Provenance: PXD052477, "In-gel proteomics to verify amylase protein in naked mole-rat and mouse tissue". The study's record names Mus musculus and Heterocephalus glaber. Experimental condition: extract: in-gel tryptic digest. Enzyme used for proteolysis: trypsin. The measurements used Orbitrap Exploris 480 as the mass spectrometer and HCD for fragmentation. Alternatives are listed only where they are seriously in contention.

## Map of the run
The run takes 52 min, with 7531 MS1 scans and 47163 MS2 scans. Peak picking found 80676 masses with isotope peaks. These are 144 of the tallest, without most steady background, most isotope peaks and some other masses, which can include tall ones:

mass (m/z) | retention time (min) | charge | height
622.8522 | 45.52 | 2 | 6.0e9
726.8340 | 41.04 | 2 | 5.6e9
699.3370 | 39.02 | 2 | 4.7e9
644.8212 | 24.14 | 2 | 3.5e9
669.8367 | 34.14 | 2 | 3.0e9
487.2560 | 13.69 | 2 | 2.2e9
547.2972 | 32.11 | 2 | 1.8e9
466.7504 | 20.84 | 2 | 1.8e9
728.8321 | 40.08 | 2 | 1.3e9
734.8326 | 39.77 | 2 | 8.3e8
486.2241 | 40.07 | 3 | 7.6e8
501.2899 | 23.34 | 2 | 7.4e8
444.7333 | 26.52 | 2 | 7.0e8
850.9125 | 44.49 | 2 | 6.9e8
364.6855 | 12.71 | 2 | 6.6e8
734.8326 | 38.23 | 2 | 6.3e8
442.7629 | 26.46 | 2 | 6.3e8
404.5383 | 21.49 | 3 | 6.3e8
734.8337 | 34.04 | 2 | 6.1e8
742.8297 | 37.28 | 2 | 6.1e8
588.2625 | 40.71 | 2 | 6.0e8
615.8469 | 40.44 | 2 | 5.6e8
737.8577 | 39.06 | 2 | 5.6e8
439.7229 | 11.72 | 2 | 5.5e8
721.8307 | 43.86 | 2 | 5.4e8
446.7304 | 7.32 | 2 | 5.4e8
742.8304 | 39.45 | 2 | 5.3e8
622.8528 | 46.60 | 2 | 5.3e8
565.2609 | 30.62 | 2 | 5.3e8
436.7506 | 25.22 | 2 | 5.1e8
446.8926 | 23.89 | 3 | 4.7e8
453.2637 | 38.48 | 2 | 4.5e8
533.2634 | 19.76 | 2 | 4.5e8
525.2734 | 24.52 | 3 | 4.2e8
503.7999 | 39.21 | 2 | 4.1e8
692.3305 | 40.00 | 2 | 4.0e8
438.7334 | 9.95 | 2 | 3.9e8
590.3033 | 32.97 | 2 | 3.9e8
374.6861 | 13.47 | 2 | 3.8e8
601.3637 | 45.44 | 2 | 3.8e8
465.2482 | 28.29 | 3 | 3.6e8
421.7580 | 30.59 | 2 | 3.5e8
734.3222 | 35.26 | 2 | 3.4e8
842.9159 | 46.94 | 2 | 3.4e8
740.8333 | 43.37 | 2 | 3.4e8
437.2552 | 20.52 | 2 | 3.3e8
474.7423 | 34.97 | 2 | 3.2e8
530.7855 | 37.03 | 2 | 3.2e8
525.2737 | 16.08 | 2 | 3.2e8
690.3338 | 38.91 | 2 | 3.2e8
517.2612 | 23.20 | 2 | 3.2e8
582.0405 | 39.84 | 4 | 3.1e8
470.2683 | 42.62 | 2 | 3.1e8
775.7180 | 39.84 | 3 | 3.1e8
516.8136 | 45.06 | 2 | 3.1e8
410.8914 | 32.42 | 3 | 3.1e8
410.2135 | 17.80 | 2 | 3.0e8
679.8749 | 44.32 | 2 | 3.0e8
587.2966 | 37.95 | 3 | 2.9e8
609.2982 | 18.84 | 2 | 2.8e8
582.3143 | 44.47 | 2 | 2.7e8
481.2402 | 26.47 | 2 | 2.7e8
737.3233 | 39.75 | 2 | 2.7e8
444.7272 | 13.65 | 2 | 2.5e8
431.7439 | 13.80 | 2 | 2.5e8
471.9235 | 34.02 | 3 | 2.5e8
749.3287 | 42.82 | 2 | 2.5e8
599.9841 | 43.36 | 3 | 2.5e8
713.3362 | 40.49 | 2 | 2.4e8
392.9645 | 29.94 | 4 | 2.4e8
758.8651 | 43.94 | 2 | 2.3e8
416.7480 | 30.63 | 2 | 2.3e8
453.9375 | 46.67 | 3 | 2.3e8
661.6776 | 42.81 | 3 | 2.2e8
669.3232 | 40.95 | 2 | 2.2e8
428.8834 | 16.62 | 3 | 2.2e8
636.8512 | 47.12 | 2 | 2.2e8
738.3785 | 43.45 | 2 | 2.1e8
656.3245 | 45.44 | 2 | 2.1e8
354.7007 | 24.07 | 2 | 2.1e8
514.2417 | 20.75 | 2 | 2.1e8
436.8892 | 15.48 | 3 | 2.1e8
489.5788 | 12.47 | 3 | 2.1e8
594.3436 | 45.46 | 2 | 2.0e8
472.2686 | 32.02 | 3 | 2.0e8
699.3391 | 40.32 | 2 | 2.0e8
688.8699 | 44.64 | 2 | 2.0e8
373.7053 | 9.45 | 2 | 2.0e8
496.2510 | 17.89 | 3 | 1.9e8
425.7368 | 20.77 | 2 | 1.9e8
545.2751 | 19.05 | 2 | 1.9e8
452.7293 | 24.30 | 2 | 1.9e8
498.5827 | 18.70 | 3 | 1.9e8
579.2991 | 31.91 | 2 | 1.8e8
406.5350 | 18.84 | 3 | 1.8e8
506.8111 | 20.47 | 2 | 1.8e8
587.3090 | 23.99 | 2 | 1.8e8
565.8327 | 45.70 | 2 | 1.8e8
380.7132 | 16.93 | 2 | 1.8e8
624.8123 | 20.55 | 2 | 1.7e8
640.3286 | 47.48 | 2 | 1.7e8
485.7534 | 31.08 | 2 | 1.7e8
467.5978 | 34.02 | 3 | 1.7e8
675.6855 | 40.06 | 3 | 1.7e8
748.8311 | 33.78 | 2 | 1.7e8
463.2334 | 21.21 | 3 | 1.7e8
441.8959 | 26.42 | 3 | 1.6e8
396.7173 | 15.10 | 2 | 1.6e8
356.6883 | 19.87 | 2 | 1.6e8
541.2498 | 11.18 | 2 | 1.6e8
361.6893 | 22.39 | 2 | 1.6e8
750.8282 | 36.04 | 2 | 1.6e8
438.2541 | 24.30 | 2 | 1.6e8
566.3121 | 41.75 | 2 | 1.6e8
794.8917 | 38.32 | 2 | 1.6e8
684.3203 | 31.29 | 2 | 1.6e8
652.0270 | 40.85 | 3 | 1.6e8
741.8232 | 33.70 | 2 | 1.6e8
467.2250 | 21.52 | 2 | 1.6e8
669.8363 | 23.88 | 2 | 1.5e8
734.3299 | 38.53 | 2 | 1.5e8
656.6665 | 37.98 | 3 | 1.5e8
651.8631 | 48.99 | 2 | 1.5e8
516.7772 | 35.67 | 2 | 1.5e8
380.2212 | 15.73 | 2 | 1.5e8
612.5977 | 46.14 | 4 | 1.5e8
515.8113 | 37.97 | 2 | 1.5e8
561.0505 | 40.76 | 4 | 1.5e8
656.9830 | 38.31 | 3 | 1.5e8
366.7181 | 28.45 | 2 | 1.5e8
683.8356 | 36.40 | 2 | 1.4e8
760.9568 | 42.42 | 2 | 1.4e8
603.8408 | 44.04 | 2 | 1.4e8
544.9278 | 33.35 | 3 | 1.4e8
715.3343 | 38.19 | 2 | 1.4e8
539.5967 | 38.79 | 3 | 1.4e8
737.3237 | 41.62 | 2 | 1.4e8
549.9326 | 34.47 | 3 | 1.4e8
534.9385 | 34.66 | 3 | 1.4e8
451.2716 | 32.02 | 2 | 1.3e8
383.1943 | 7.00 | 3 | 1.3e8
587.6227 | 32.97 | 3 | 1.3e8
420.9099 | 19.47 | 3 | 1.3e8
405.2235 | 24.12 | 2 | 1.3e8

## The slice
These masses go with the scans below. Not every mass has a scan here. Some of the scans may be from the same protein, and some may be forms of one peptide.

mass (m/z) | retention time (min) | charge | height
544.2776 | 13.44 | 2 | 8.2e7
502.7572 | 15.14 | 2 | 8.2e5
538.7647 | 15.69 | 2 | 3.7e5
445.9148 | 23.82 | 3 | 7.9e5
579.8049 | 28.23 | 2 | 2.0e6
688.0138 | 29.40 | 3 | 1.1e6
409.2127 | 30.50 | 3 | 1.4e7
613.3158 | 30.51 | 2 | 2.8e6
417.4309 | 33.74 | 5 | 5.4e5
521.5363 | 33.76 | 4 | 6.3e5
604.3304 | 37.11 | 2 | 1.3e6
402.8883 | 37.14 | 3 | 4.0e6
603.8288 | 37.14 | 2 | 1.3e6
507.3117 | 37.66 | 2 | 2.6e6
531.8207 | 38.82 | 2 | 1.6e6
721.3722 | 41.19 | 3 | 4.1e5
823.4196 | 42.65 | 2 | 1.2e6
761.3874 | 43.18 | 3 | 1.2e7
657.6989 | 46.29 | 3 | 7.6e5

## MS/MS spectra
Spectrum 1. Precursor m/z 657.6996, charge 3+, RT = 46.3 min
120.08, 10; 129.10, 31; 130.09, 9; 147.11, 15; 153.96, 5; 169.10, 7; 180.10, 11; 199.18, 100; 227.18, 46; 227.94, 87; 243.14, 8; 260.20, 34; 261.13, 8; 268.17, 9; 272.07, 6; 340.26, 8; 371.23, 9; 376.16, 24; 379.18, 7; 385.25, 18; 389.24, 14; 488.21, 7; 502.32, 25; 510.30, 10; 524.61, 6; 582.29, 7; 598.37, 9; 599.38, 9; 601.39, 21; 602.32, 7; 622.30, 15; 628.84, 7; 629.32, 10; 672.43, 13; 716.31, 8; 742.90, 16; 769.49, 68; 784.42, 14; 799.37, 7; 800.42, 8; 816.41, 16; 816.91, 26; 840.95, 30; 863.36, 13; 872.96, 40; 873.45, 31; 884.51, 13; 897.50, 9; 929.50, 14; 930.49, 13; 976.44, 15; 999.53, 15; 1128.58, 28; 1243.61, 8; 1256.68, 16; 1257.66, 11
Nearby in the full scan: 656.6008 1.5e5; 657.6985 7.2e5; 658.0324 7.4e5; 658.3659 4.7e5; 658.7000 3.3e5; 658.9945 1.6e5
Leading candidate: ILLM[+15.9949]DLKEDDPAVLELK, probability 0.99
Protein: Paraoxonase (PON1, A0A0P6IYE8, Heterocephalus glaber)
Ion assignments: y1-H2O = 129.10, y1-NH3 = 130.09, y1 = 147.11, internal PA = 169.10, a2 = 199.18, b2 = 227.18, internal LE = 243.14, y2 = 260.20, internal LM[+15.9949] = 261.13, internal PAV = 268.17, b3 = 340.26, y3-H2O = 371.23, internal LM[+15.9949]D = 376.16, y7++ = 385.25, y3 = 389.24, y4 = 502.32, y5 = 601.39, b5 = 602.32, y11++ = 628.84, y6 = 672.43, y13++ = 742.90, y7 = 769.49, y14-CH4SO++ = 784.42, y14++ = 816.41, y14++ isotope = 816.91, y15++ = 872.96, y8 = 884.51, y16-CH4SO++ = 897.50, y16++ = 929.50, y9 = 999.53, y10 = 1128.58, y11 = 1256.68

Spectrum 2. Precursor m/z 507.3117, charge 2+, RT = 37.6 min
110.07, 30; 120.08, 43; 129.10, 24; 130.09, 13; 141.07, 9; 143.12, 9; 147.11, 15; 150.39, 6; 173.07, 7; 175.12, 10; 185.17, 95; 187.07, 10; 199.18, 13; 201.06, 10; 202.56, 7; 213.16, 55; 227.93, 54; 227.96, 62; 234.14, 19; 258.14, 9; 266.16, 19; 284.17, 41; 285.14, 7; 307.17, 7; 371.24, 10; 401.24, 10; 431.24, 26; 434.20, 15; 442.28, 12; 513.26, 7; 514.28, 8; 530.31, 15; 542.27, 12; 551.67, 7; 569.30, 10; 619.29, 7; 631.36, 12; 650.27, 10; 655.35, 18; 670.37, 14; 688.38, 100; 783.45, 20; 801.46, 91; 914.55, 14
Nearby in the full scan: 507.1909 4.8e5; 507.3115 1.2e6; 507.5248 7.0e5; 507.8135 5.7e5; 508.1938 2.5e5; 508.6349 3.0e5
Leading candidate: VLIGTVFHK, probability 0.99
Protein: Paraoxonase (PON1, A0A0P6IYE8, Heterocephalus glaber)
Ion assignments: Imm-H = 110.07, Imm-F = 120.08, y1-H2O = 129.10, y1-NH3 = 130.09, y1 = 147.11, a2 = 185.17, b2 = 213.16, internal GTV = 258.14, y2-H2O = 266.16, y2 = 284.17, y5-H2O++ = 307.17, y7++ = 401.24, y3 = 431.24, y4 = 530.31, y5 = 631.36, y6-H2O = 670.37, y6 = 688.38, y7-H2O = 783.45, y7 = 801.46, y8 = 914.55

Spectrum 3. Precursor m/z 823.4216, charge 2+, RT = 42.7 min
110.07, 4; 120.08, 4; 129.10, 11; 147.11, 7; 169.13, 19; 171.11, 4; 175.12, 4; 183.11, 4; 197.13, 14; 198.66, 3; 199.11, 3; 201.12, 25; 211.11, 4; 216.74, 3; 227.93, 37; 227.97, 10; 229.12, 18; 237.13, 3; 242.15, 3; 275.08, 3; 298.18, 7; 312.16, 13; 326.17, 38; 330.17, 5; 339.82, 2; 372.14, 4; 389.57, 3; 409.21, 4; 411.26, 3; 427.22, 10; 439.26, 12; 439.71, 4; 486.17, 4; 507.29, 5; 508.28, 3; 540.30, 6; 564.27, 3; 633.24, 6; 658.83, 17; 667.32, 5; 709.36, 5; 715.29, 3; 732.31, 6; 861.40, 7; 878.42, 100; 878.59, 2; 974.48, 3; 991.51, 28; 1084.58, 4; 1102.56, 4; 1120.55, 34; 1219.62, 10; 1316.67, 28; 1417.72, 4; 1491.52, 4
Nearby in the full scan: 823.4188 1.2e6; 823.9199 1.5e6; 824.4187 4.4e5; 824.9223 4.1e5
Leading candidate: EVTPVELPNC[+57.0215]NFVK, probability 0.99
Protein: Paraoxonase (PON1, A0A0P6IYE8, Heterocephalus glaber)
Ion assignments: Imm-F = 120.08, y1-H2O = 129.10, y1 = 147.11, internal PV-CO = 169.13, internal TP-CO = 171.11, internal PV = 197.13, internal TP = 199.11, a2 = 201.12, b2-H2O = 211.11, b2 = 229.12, internal NC[+57.0215] = 275.08, internal VTP = 298.18, b3-H2O = 312.16, internal PVE = 326.17, b3 = 330.17, b4-H2O = 409.21, b4 = 427.22, internal PVEL = 439.26, y7++ = 439.71, internal PNC[+57.0215]N = 486.17, y4 = 507.29, b5-H2O = 508.28, internal PNC[+57.0215]NF = 633.24, y11++ = 658.83, y5 = 667.32, y12++ = 709.36, internal PNC[+57.0215]NFV = 732.31, y7-NH3 = 861.40, y7 = 878.42, y8-NH3 = 974.48, y8 = 991.51, y9 = 1120.55, y10 = 1219.62, y11 = 1316.67, y12 = 1417.72

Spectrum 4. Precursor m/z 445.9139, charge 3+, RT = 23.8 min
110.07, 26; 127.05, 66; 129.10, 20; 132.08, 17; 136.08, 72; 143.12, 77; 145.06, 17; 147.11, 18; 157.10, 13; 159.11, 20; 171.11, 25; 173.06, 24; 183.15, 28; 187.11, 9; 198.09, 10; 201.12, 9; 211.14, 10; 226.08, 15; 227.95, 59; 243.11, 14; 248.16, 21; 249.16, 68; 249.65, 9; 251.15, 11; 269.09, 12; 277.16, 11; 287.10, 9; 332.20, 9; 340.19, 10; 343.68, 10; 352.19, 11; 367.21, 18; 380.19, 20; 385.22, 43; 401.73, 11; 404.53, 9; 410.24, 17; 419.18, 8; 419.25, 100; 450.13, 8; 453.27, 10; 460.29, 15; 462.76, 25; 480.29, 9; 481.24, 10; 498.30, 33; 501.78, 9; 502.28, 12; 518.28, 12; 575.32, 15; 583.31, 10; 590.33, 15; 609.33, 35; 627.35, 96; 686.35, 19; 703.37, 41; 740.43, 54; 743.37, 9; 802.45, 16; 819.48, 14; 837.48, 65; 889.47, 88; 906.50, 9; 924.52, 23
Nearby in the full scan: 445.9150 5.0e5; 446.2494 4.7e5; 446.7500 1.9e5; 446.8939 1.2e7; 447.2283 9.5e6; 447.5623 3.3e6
Leading candidate: AVYISVQDKGGAK, probability 0.99
Protein: Protein PBDC1 (Pbdc1, A0AAX6Q781, Heterocephalus glaber)
Ion assignments: y1-H2O = 129.10, Imm-Y = 136.08, a2 = 143.12, y1 = 147.11, b2 = 171.11, y2-NH3 = 201.12, y4 = 332.20, y7-NH3++ = 343.68, y7++ = 352.19, y8++ = 401.73, y5 = 460.29, y10++ = 501.78, y6 = 575.32, y11++ = 583.31, y7-NH3 = 686.35, y7 = 703.37, y8 = 802.45, y9 = 889.47
Probable second peptide in the scan: GDNQSPIELHTK, charge 3, m/z 446.89; its peaks: b2 = 173.06, y2 = 248.16, b3 = 287.10, y3 = 385.22, y4 = 498.30, y5 = 627.35, y6 = 740.43, y7 = 837.48, y8 = 924.52

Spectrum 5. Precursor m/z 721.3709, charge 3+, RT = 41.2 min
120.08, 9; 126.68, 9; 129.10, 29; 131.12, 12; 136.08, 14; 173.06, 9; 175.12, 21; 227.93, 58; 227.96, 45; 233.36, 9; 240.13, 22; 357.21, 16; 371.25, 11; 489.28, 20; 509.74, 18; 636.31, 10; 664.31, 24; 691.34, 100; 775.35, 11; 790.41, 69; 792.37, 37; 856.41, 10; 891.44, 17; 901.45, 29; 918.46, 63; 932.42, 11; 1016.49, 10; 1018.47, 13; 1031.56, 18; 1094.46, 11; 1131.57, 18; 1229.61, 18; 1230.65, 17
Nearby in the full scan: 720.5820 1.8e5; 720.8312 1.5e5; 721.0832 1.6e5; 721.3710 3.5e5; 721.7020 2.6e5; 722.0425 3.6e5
Leading candidate: EKVWAQEM[+15.9949]LLQVSDQSVR, probability 0.99
Protein: Epidermal growth factor receptor kinase substrate 8-like protein 2 (EPS8L2, A0A0P6JD45, Heterocephalus glaber)
Ion assignments: y1 = 175.12, b2-H2O = 240.13, b3 = 357.21, y4 = 489.28, b8++ = 509.74, y6 = 691.34, y7 = 790.41, b15++ = 901.45, y8 = 918.46, b8 = 1018.47, y9 = 1031.56, b9 = 1131.57

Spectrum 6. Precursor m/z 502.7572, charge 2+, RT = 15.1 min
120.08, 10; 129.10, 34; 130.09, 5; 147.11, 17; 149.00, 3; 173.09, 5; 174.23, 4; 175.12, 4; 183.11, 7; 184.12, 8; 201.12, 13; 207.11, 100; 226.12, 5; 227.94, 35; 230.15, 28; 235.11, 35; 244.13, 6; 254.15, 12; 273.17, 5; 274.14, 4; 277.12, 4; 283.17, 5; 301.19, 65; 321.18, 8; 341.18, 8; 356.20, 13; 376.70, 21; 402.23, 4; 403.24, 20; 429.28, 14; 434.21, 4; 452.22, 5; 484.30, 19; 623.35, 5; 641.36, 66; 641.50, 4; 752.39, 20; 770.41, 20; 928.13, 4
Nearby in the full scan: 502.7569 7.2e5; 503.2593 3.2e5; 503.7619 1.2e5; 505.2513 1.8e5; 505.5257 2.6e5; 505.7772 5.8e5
Leading candidate: SFEPDKPGK, probability 0.99
Protein: Paraoxonase (PON1, A0A0P6IYE8, Heterocephalus glaber)
Ion assignments: Imm-F = 120.08, y1-H2O = 129.10, y1-NH3 = 130.09, y1 = 147.11, a2 = 207.11, b2 = 235.11, internal DK = 244.13, internal FE = 277.12, y3-H2O = 283.17, y3 = 301.19, y6++ = 321.18, internal PDK = 341.18, y7-H2O++ = 376.70, y4 = 429.28, y6-H2O = 623.35, y6 = 641.36, y7-H2O = 752.39, y7 = 770.41

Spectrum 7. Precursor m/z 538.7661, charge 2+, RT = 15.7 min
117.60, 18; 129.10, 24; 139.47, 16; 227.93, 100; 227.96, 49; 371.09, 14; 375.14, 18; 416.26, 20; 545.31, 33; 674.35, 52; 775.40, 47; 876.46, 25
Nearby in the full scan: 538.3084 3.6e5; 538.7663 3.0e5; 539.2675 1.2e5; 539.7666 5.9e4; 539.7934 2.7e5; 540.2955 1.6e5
Leading candidate: EATTEQ[+0.9840]QLR, probability 0.80; EATTEQQ[+0.9840]LR, probability 0.20
The doubt is over which residue is modified.
Protein: Betaine--homocysteine S-methyltransferase 1 (BHMT, A0A0N8EUD2, Heterocephalus glaber)
Ion assignments for the leading candidate: y3 = 416.26, y4 = 545.31, y5 = 674.35, y6 = 775.40, y7 = 876.46

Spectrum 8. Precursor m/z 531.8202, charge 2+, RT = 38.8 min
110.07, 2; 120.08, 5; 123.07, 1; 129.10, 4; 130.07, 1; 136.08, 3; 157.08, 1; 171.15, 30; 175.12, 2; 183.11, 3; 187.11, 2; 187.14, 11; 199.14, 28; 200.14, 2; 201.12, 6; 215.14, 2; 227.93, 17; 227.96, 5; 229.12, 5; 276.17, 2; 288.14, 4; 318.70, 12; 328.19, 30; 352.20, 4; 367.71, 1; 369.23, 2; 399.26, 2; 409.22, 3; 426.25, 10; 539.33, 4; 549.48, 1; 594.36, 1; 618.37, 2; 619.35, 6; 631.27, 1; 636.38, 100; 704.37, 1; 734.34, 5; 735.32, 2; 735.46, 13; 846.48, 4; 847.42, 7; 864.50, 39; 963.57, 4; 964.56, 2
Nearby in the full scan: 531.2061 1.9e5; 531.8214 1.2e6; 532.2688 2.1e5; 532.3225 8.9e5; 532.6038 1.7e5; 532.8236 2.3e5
Leading candidate: VVEVPLGPPR, probability 0.99
Protein: Alpha-2-HS-glycoprotein (Ahsg, G5BT89, Heterocephalus glaber)
Ion assignments: a2 = 171.15, y1 = 175.12, b2 = 199.14, internal VE-CO = 201.12, internal VE = 229.12, y6++ = 318.70, b3 = 328.19, y3-NH3 = 352.20, y3 = 369.23, y4-NH3 = 409.22, y4 = 426.25, y5 = 539.33, y6-NH3 = 619.35, y6 = 636.38, y7 = 735.46, y8-H2O = 846.48, y8 = 864.50, y9 = 963.57

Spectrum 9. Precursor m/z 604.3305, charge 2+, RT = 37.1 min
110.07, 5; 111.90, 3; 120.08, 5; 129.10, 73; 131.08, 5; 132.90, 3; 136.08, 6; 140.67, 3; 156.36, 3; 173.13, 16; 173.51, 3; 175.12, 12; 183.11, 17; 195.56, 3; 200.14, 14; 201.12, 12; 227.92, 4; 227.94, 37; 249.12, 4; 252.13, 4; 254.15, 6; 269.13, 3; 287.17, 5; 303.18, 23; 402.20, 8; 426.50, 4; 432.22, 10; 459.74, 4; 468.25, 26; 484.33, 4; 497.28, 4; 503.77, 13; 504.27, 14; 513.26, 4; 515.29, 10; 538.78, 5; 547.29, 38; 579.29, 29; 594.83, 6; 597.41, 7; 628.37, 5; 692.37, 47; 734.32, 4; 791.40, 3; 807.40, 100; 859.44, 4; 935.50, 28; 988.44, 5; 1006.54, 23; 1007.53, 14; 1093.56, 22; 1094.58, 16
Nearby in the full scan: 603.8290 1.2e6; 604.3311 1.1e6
Leading candidate: ISAKDLFEQR at M+1, probability 0.99
Protein: Epidermal growth factor receptor kinase substrate 8-like protein 2 (EPS8L2, A0A0P6JD45, Heterocephalus glaber)
Ion assignments: Imm-F = 120.08, a2 = 173.13, y1 = 175.12, b2-H2O = 183.11, internal AK = 200.14, b2 = 201.12, b3-H2O = 254.15, internal SAK = 287.17, y2 = 303.18, internal SAKD = 402.20, y3 = 432.22, y7-NH3++ = 459.74, y7++ = 468.25, y8++ = 503.77, y8++ isotope = 504.27, b5 = 515.29, y9++ = 547.29, y4 = 579.29, parent-H2O++ = 594.83, y5 = 692.37, y6 = 807.40, y7 = 935.50, y8 = 1006.54, y9 = 1093.56

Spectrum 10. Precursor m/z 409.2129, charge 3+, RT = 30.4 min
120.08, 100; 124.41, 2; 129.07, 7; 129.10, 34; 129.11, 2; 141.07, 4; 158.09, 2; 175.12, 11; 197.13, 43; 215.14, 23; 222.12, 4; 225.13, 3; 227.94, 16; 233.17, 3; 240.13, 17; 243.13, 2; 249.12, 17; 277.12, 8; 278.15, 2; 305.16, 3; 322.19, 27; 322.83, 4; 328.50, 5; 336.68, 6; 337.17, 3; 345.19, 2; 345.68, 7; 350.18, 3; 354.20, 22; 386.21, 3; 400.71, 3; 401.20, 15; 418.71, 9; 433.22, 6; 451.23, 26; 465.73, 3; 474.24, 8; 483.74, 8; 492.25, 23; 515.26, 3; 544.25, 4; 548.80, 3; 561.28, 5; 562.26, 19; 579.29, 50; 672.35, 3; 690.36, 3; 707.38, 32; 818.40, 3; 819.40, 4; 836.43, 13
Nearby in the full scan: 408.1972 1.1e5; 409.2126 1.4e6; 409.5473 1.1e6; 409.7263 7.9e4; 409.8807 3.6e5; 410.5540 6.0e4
Leading candidate: ELFEKQEFR, probability 0.99
Protein: Betaine--homocysteine S-methyltransferase 1 (BHMT, A0A0N8EUD2, Heterocephalus glaber)
Ion assignments: Imm-F = 120.08, Imm-R = 129.11, y1-NH3 = 158.09, y1 = 175.12, a2 = 215.14, b2-H2O = 225.13, b2 = 243.13, internal FE-CO = 249.12, internal FE = 277.12, y2-NH3 = 305.16, y2 = 322.19, y7+++ = 328.50, y5-H2O++ = 345.19, y5-NH3++ = 345.68, y5++ = 354.20, internal EKQ = 386.21, y6++ = 418.71, y3-H2O = 433.22, y3 = 451.23, y7-NH3++ = 483.74, y7++ = 492.25, y8++ = 548.80, y4-H2O = 561.28, y4-NH3 = 562.26, y4 = 579.29, y5-NH3 = 690.36, y5 = 707.38, y6-NH3 = 819.40, y6 = 836.43

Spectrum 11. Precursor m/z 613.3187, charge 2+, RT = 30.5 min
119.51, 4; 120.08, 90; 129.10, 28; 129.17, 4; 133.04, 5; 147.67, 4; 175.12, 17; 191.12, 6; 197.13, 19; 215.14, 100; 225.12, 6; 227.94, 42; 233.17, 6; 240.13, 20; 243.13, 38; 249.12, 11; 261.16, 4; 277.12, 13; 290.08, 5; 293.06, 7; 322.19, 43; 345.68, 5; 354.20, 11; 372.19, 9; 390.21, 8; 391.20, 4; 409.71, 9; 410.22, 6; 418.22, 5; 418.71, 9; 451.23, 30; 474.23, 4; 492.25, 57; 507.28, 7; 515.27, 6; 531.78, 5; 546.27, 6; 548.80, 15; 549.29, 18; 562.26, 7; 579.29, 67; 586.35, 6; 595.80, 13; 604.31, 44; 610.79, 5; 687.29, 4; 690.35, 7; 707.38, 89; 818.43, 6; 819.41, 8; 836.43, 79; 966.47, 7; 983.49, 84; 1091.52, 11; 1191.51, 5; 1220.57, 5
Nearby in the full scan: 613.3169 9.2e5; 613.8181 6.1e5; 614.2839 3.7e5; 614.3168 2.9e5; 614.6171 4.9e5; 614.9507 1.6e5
Same neutral mass as scan 10, in a different charge state and at about the same time. The peaks in common include that scan's y3, y4, y5, y5++, y6, y6++, y7++ and y8++.
Leading candidate: ELFEKQEFR, probability 0.90
Protein: Betaine--homocysteine S-methyltransferase 1 (BHMT, A0A0N8EUD2, Heterocephalus glaber)
Ion assignments: Imm-F = 120.08, y1 = 175.12, a2 = 215.14, b2-H2O = 225.12, internal LF-CO = 233.17, b2 = 243.13, internal FE-CO = 249.12, internal LF = 261.16, internal FE = 277.12, y2 = 322.19, y5-NH3++ = 345.68, y5++ = 354.20, b3-H2O = 372.19, b3 = 390.21, y6-H2O++ = 409.71, y6++ = 418.71, y3 = 451.23, y7++ = 492.25, y8++ = 548.80, y4-NH3 = 562.26, y4 = 579.29, parent-H2O++ = 604.31, y5-NH3 = 690.35, y5 = 707.38, y6-NH3 = 819.41, y6 = 836.43, y7-NH3 = 966.47, y7 = 983.49

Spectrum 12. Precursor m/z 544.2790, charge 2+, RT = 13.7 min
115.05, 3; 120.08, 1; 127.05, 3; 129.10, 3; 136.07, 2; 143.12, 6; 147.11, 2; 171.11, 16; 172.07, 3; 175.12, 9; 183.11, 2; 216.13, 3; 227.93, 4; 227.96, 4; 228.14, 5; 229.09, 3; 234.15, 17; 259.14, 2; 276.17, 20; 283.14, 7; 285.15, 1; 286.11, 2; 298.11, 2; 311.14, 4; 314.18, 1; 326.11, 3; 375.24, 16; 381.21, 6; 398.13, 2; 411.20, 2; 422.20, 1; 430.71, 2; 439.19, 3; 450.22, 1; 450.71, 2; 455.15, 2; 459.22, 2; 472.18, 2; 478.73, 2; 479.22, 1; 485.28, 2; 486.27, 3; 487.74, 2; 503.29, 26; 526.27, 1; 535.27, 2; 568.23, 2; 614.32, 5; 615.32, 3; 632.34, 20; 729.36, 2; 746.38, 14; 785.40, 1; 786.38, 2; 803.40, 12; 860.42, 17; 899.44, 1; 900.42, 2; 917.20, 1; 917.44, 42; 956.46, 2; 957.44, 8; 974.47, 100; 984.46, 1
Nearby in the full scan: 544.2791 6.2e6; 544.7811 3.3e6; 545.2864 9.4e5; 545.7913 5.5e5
Leading candidate: LNNNQDKNK, probability 0.99
Protein: Zinc finger protein 804A (Znf804a, A2AKY4, Mus musculus)
Ion assignments: y1-H2O = 129.10, y1 = 147.11, b2 = 228.14, internal NN = 229.09, a3 = 314.18, y7-NH3++ = 422.20, y7++ = 430.71, b4-NH3 = 439.19, internal NNQD = 472.18, y8-H2O++ = 478.73, y8-NH3++ = 479.22, y4-H2O = 486.27, y8++ = 487.74, parent-H2O++ = 535.27, y5-H2O = 614.32, y5-NH3 = 615.32, y5 = 632.34, y6-NH3 = 729.36, y6 = 746.38, y7 = 860.42, y8-H2O = 956.46, y8-NH3 = 957.44, y8 = 974.47

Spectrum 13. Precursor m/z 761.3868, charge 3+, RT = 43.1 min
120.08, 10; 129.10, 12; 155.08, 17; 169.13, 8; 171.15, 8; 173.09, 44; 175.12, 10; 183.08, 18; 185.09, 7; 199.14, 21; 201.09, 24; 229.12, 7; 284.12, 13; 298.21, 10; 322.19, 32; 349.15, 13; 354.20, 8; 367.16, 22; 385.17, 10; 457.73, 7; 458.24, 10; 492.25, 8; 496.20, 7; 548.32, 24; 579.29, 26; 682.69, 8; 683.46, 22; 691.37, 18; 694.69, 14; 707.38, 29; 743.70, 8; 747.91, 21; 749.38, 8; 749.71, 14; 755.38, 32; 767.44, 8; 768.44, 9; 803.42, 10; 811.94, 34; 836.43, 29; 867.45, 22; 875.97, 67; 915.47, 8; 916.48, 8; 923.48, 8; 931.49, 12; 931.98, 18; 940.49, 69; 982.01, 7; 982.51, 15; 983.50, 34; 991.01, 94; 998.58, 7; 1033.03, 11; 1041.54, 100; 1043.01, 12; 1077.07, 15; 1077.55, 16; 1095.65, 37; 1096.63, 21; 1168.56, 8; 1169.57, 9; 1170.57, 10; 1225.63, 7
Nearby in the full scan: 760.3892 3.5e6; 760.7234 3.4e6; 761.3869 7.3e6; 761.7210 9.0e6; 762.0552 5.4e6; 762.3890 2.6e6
Against scan 11, this peptide measures about 1056.52 Da heavier. Shared peaks include scan 11's y1, y2, y4, y5, y5++, y6, y7 and y7++.
Leading candidate: EATTEQQLRELFEKQEFR, probability 0.99
Protein: Betaine--homocysteine S-methyltransferase 1 (BHMT, A0A0N8EUD2, Heterocephalus glaber)
Ion assignments: Imm-F = 120.08, a2 = 173.09, y1 = 175.12, b2-H2O = 183.08, b2 = 201.09, b3-H2O = 284.12, y2 = 322.19, y5++ = 354.20, b4-H2O = 385.17, y7++ = 492.25, y4 = 579.29, y10++ = 691.37, y16+++ = 694.69, y5 = 707.38, y11++ = 747.91, parent-H2O+++ = 755.38, y12-NH3++ = 803.42, y12++ = 811.94, y6 = 836.43, y13-NH3++ = 867.45, y13++ = 875.97, y14-H2O++ = 931.49, y14-NH3++ = 931.98, y14++ = 940.49, y15-H2O++ = 982.01, y15-NH3++ = 982.51, y7 = 983.50, y15++ = 991.01, y16-NH3++ = 1033.03, y16++ = 1041.54, b10-H2O = 1168.56, b10-H2O isotope = 1169.57, b10-H2O 2nd isotope = 1170.57, y9 = 1225.63

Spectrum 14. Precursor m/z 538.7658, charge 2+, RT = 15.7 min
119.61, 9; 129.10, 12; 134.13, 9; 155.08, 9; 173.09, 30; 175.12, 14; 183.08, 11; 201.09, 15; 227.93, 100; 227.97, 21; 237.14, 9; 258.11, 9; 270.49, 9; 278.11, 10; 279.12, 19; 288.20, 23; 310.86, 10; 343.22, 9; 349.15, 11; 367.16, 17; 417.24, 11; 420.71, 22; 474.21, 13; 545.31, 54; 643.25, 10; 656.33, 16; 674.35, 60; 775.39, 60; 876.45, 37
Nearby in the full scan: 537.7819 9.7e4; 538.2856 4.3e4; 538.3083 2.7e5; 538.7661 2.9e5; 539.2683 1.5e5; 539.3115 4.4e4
Leading candidate: EATTEQQ[+0.9840]LR, probability 0.85; EATTEQ[+0.9840]QLR, probability 0.15
The doubt is over which residue is modified.
Protein: Betaine--homocysteine S-methyltransferase 1 (BHMT, A0A0N8EUD2, Heterocephalus glaber)
Ion assignments for the leading candidate: a2 = 173.09, y1 = 175.12, b2-H2O = 183.08, b2 = 201.09, y2 = 288.20, y3 = 417.24, y4 = 545.31, b6-NH3 = 643.25, y5-H2O = 656.33, y5 = 674.35, y6 = 775.39, y7 = 876.45

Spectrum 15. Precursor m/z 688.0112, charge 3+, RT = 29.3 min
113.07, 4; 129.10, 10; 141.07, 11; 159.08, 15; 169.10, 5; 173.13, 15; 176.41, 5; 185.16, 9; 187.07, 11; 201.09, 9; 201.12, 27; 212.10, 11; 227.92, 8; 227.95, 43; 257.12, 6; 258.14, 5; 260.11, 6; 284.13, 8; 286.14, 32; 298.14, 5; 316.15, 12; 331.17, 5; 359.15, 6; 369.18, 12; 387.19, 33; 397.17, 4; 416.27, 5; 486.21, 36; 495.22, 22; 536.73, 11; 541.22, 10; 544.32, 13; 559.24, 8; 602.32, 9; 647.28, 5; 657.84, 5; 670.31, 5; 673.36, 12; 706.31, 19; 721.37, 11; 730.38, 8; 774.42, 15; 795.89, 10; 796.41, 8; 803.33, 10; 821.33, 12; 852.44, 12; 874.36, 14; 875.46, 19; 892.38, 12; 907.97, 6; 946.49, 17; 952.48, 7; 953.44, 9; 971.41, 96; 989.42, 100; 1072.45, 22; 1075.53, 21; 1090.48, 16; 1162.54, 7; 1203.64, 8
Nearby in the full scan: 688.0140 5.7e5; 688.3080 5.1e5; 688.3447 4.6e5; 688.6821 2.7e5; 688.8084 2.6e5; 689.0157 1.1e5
Leading candidate: GTAELMQQKEATTEQQLR, probability 0.99
Protein: Betaine--homocysteine S-methyltransferase 1 (BHMT, A0A0N8EUD2, Heterocephalus glaber)
Ion assignments: b2-H2O = 141.07, b2 = 159.08, b3-H2O = 212.10, b4 = 359.15, y3 = 416.27, y4 = 544.32, y10++ = 602.32, y11-NH3++ = 657.84, y5 = 673.36, y12-H2O++ = 721.37, y12++ = 730.38, y6 = 774.42, y13++ = 795.89, y14++ = 852.44, y7 = 875.46, y15-H2O++ = 907.97, y8 = 946.49, y16++ = 952.48, y9 = 1075.53, y10 = 1203.64

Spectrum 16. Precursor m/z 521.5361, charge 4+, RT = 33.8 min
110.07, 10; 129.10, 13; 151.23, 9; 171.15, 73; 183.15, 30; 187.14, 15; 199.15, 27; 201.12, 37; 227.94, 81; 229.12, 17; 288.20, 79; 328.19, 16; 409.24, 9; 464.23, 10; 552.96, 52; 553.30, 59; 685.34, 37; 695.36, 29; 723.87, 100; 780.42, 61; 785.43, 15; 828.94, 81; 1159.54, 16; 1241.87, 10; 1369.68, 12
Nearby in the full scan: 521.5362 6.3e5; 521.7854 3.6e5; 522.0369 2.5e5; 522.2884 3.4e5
Against scan 8, this peptide measures about 1020.49 Da heavier. Shared peaks include that scan's b2 and b3. Moved by the same mass, divided by the ion's charge: that scan's y6++ to 828.94 (y14++ here).
Leading candidate: VVEVPLGPPRHQAHYDLR, probability 0.90
Protein: Alpha-2-HS-glycoprotein (Ahsg, G5BT89, Heterocephalus glaber)
Ion assignments: Imm-H = 110.07, a2 = 171.15, b2 = 199.15, internal VE-CO = 201.12, internal VE = 229.12, y2 = 288.20, b3 = 328.19, b4-H2O = 409.24, y14+++ = 552.96, y14+++ isotope = 553.30, y5-H2O = 685.34, y11++ = 695.36, y12++ = 723.87, y13++ = 780.42, y14++ = 828.94

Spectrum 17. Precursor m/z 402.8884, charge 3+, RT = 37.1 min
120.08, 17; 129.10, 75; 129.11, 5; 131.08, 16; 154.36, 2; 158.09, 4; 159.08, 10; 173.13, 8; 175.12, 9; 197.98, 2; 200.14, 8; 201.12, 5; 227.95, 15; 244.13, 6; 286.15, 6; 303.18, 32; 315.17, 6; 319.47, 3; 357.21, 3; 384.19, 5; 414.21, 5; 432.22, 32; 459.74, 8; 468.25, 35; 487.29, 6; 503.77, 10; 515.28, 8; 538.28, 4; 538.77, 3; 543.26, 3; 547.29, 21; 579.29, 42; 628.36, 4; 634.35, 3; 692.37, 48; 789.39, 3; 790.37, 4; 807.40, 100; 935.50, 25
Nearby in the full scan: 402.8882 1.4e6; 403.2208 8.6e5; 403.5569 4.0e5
Leading candidate: ISAKDLFEQR, probability 0.99
Protein: Epidermal growth factor receptor kinase substrate 8-like protein 2 (EPS8L2, A0A0P6JD45, Heterocephalus glaber)
Ion assignments: Imm-F = 120.08, Imm-R = 129.11, internal SA-CO = 131.08, y1-NH3 = 158.09, internal SA = 159.08, a2 = 173.13, y1 = 175.12, internal AK = 200.14, b2 = 201.12, internal KD = 244.13, y2-NH3 = 286.15, y2 = 303.18, internal AKD = 315.17, internal KDL = 357.21, y3-H2O = 414.21, y3 = 432.22, y7-NH3++ = 459.74, y7++ = 468.25, a5 = 487.29, y8++ = 503.77, b5 = 515.28, y9-H2O++ = 538.28, y9-NH3++ = 538.77, y9++ = 547.29, y4 = 579.29, b6 = 628.36, y5 = 692.37, y6-H2O = 789.39, y6-NH3 = 790.37, y6 = 807.40, y7 = 935.50

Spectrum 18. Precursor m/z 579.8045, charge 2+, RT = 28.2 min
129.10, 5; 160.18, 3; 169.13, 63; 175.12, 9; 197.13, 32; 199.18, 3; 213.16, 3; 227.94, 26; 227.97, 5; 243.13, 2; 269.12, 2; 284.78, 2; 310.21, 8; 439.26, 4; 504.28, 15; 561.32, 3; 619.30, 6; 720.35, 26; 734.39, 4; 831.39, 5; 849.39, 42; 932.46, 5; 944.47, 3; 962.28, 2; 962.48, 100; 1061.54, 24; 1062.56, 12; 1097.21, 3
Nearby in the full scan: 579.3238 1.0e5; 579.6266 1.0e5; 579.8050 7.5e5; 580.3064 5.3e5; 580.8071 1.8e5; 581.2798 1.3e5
Leading candidate: unassigned

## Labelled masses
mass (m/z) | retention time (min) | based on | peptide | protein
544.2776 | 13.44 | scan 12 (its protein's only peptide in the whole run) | LNNNQDKNK | Znf804a (rests on one peptide)
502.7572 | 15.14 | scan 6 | SFEPDKPGK | PON1
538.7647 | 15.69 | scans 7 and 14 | EATTEQQ[+0.9840]LR (site uncertain) | BHMT
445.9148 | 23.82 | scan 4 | AVYISVQDKGGAK | Pbdc1
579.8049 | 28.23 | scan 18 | unknown | -
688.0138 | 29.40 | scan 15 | GTAELMQQKEATTEQQLR | BHMT
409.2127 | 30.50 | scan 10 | ELFEKQEFR | BHMT
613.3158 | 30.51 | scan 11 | ELFEKQEFR | BHMT
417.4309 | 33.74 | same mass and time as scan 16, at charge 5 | VVEVPLGPPRHQAHYDLR | Ahsg
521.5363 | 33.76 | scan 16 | VVEVPLGPPRHQAHYDLR | Ahsg
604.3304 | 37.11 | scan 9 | ISAKDLFEQR at M+1 | EPS8L2
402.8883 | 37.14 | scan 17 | ISAKDLFEQR | EPS8L2
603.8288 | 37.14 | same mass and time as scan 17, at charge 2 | ISAKDLFEQR | EPS8L2
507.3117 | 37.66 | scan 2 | VLIGTVFHK | PON1
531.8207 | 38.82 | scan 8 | VVEVPLGPPR | Ahsg
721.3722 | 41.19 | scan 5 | EKVWAQEM[+15.9949]LLQVSDQSVR | EPS8L2
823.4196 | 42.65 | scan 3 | EVTPVELPNC[+57.0215]NFVK | PON1
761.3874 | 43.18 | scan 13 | EATTEQQLRELFEKQEFR | BHMT
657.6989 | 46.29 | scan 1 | ILLM[+15.9949]DLKEDDPAVLELK | PON1

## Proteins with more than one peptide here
- Scans 1, 2, 3 and 6: 4 peptides of Paraoxonase (PON1, A0A0P6IYE8, Heterocephalus glaber). These scans cover residues 33-46, 76-101 and 341-349 of its 355 residues.
- Scans 5, 9 and 17: 2 peptides of Epidermal growth factor receptor kinase substrate 8-like protein 2 (EPS8L2, A0A0P6JD45, Heterocephalus glaber). These scans cover residues 27-36 and 85-102 of its 714 residues.
- Scans 7, 10, 11, 13, 14 and 15: 4 peptides of Betaine--homocysteine S-methyltransferase 1 (BHMT, A0A0N8EUD2, Heterocephalus glaber). These scans cover residues 486-512 of its 515 residues.
- Scans 8 and 16: 2 peptides of Alpha-2-HS-glycoprotein (Ahsg, G5BT89, Heterocephalus glaber). These scans cover residues 296-313 of its 360 residues.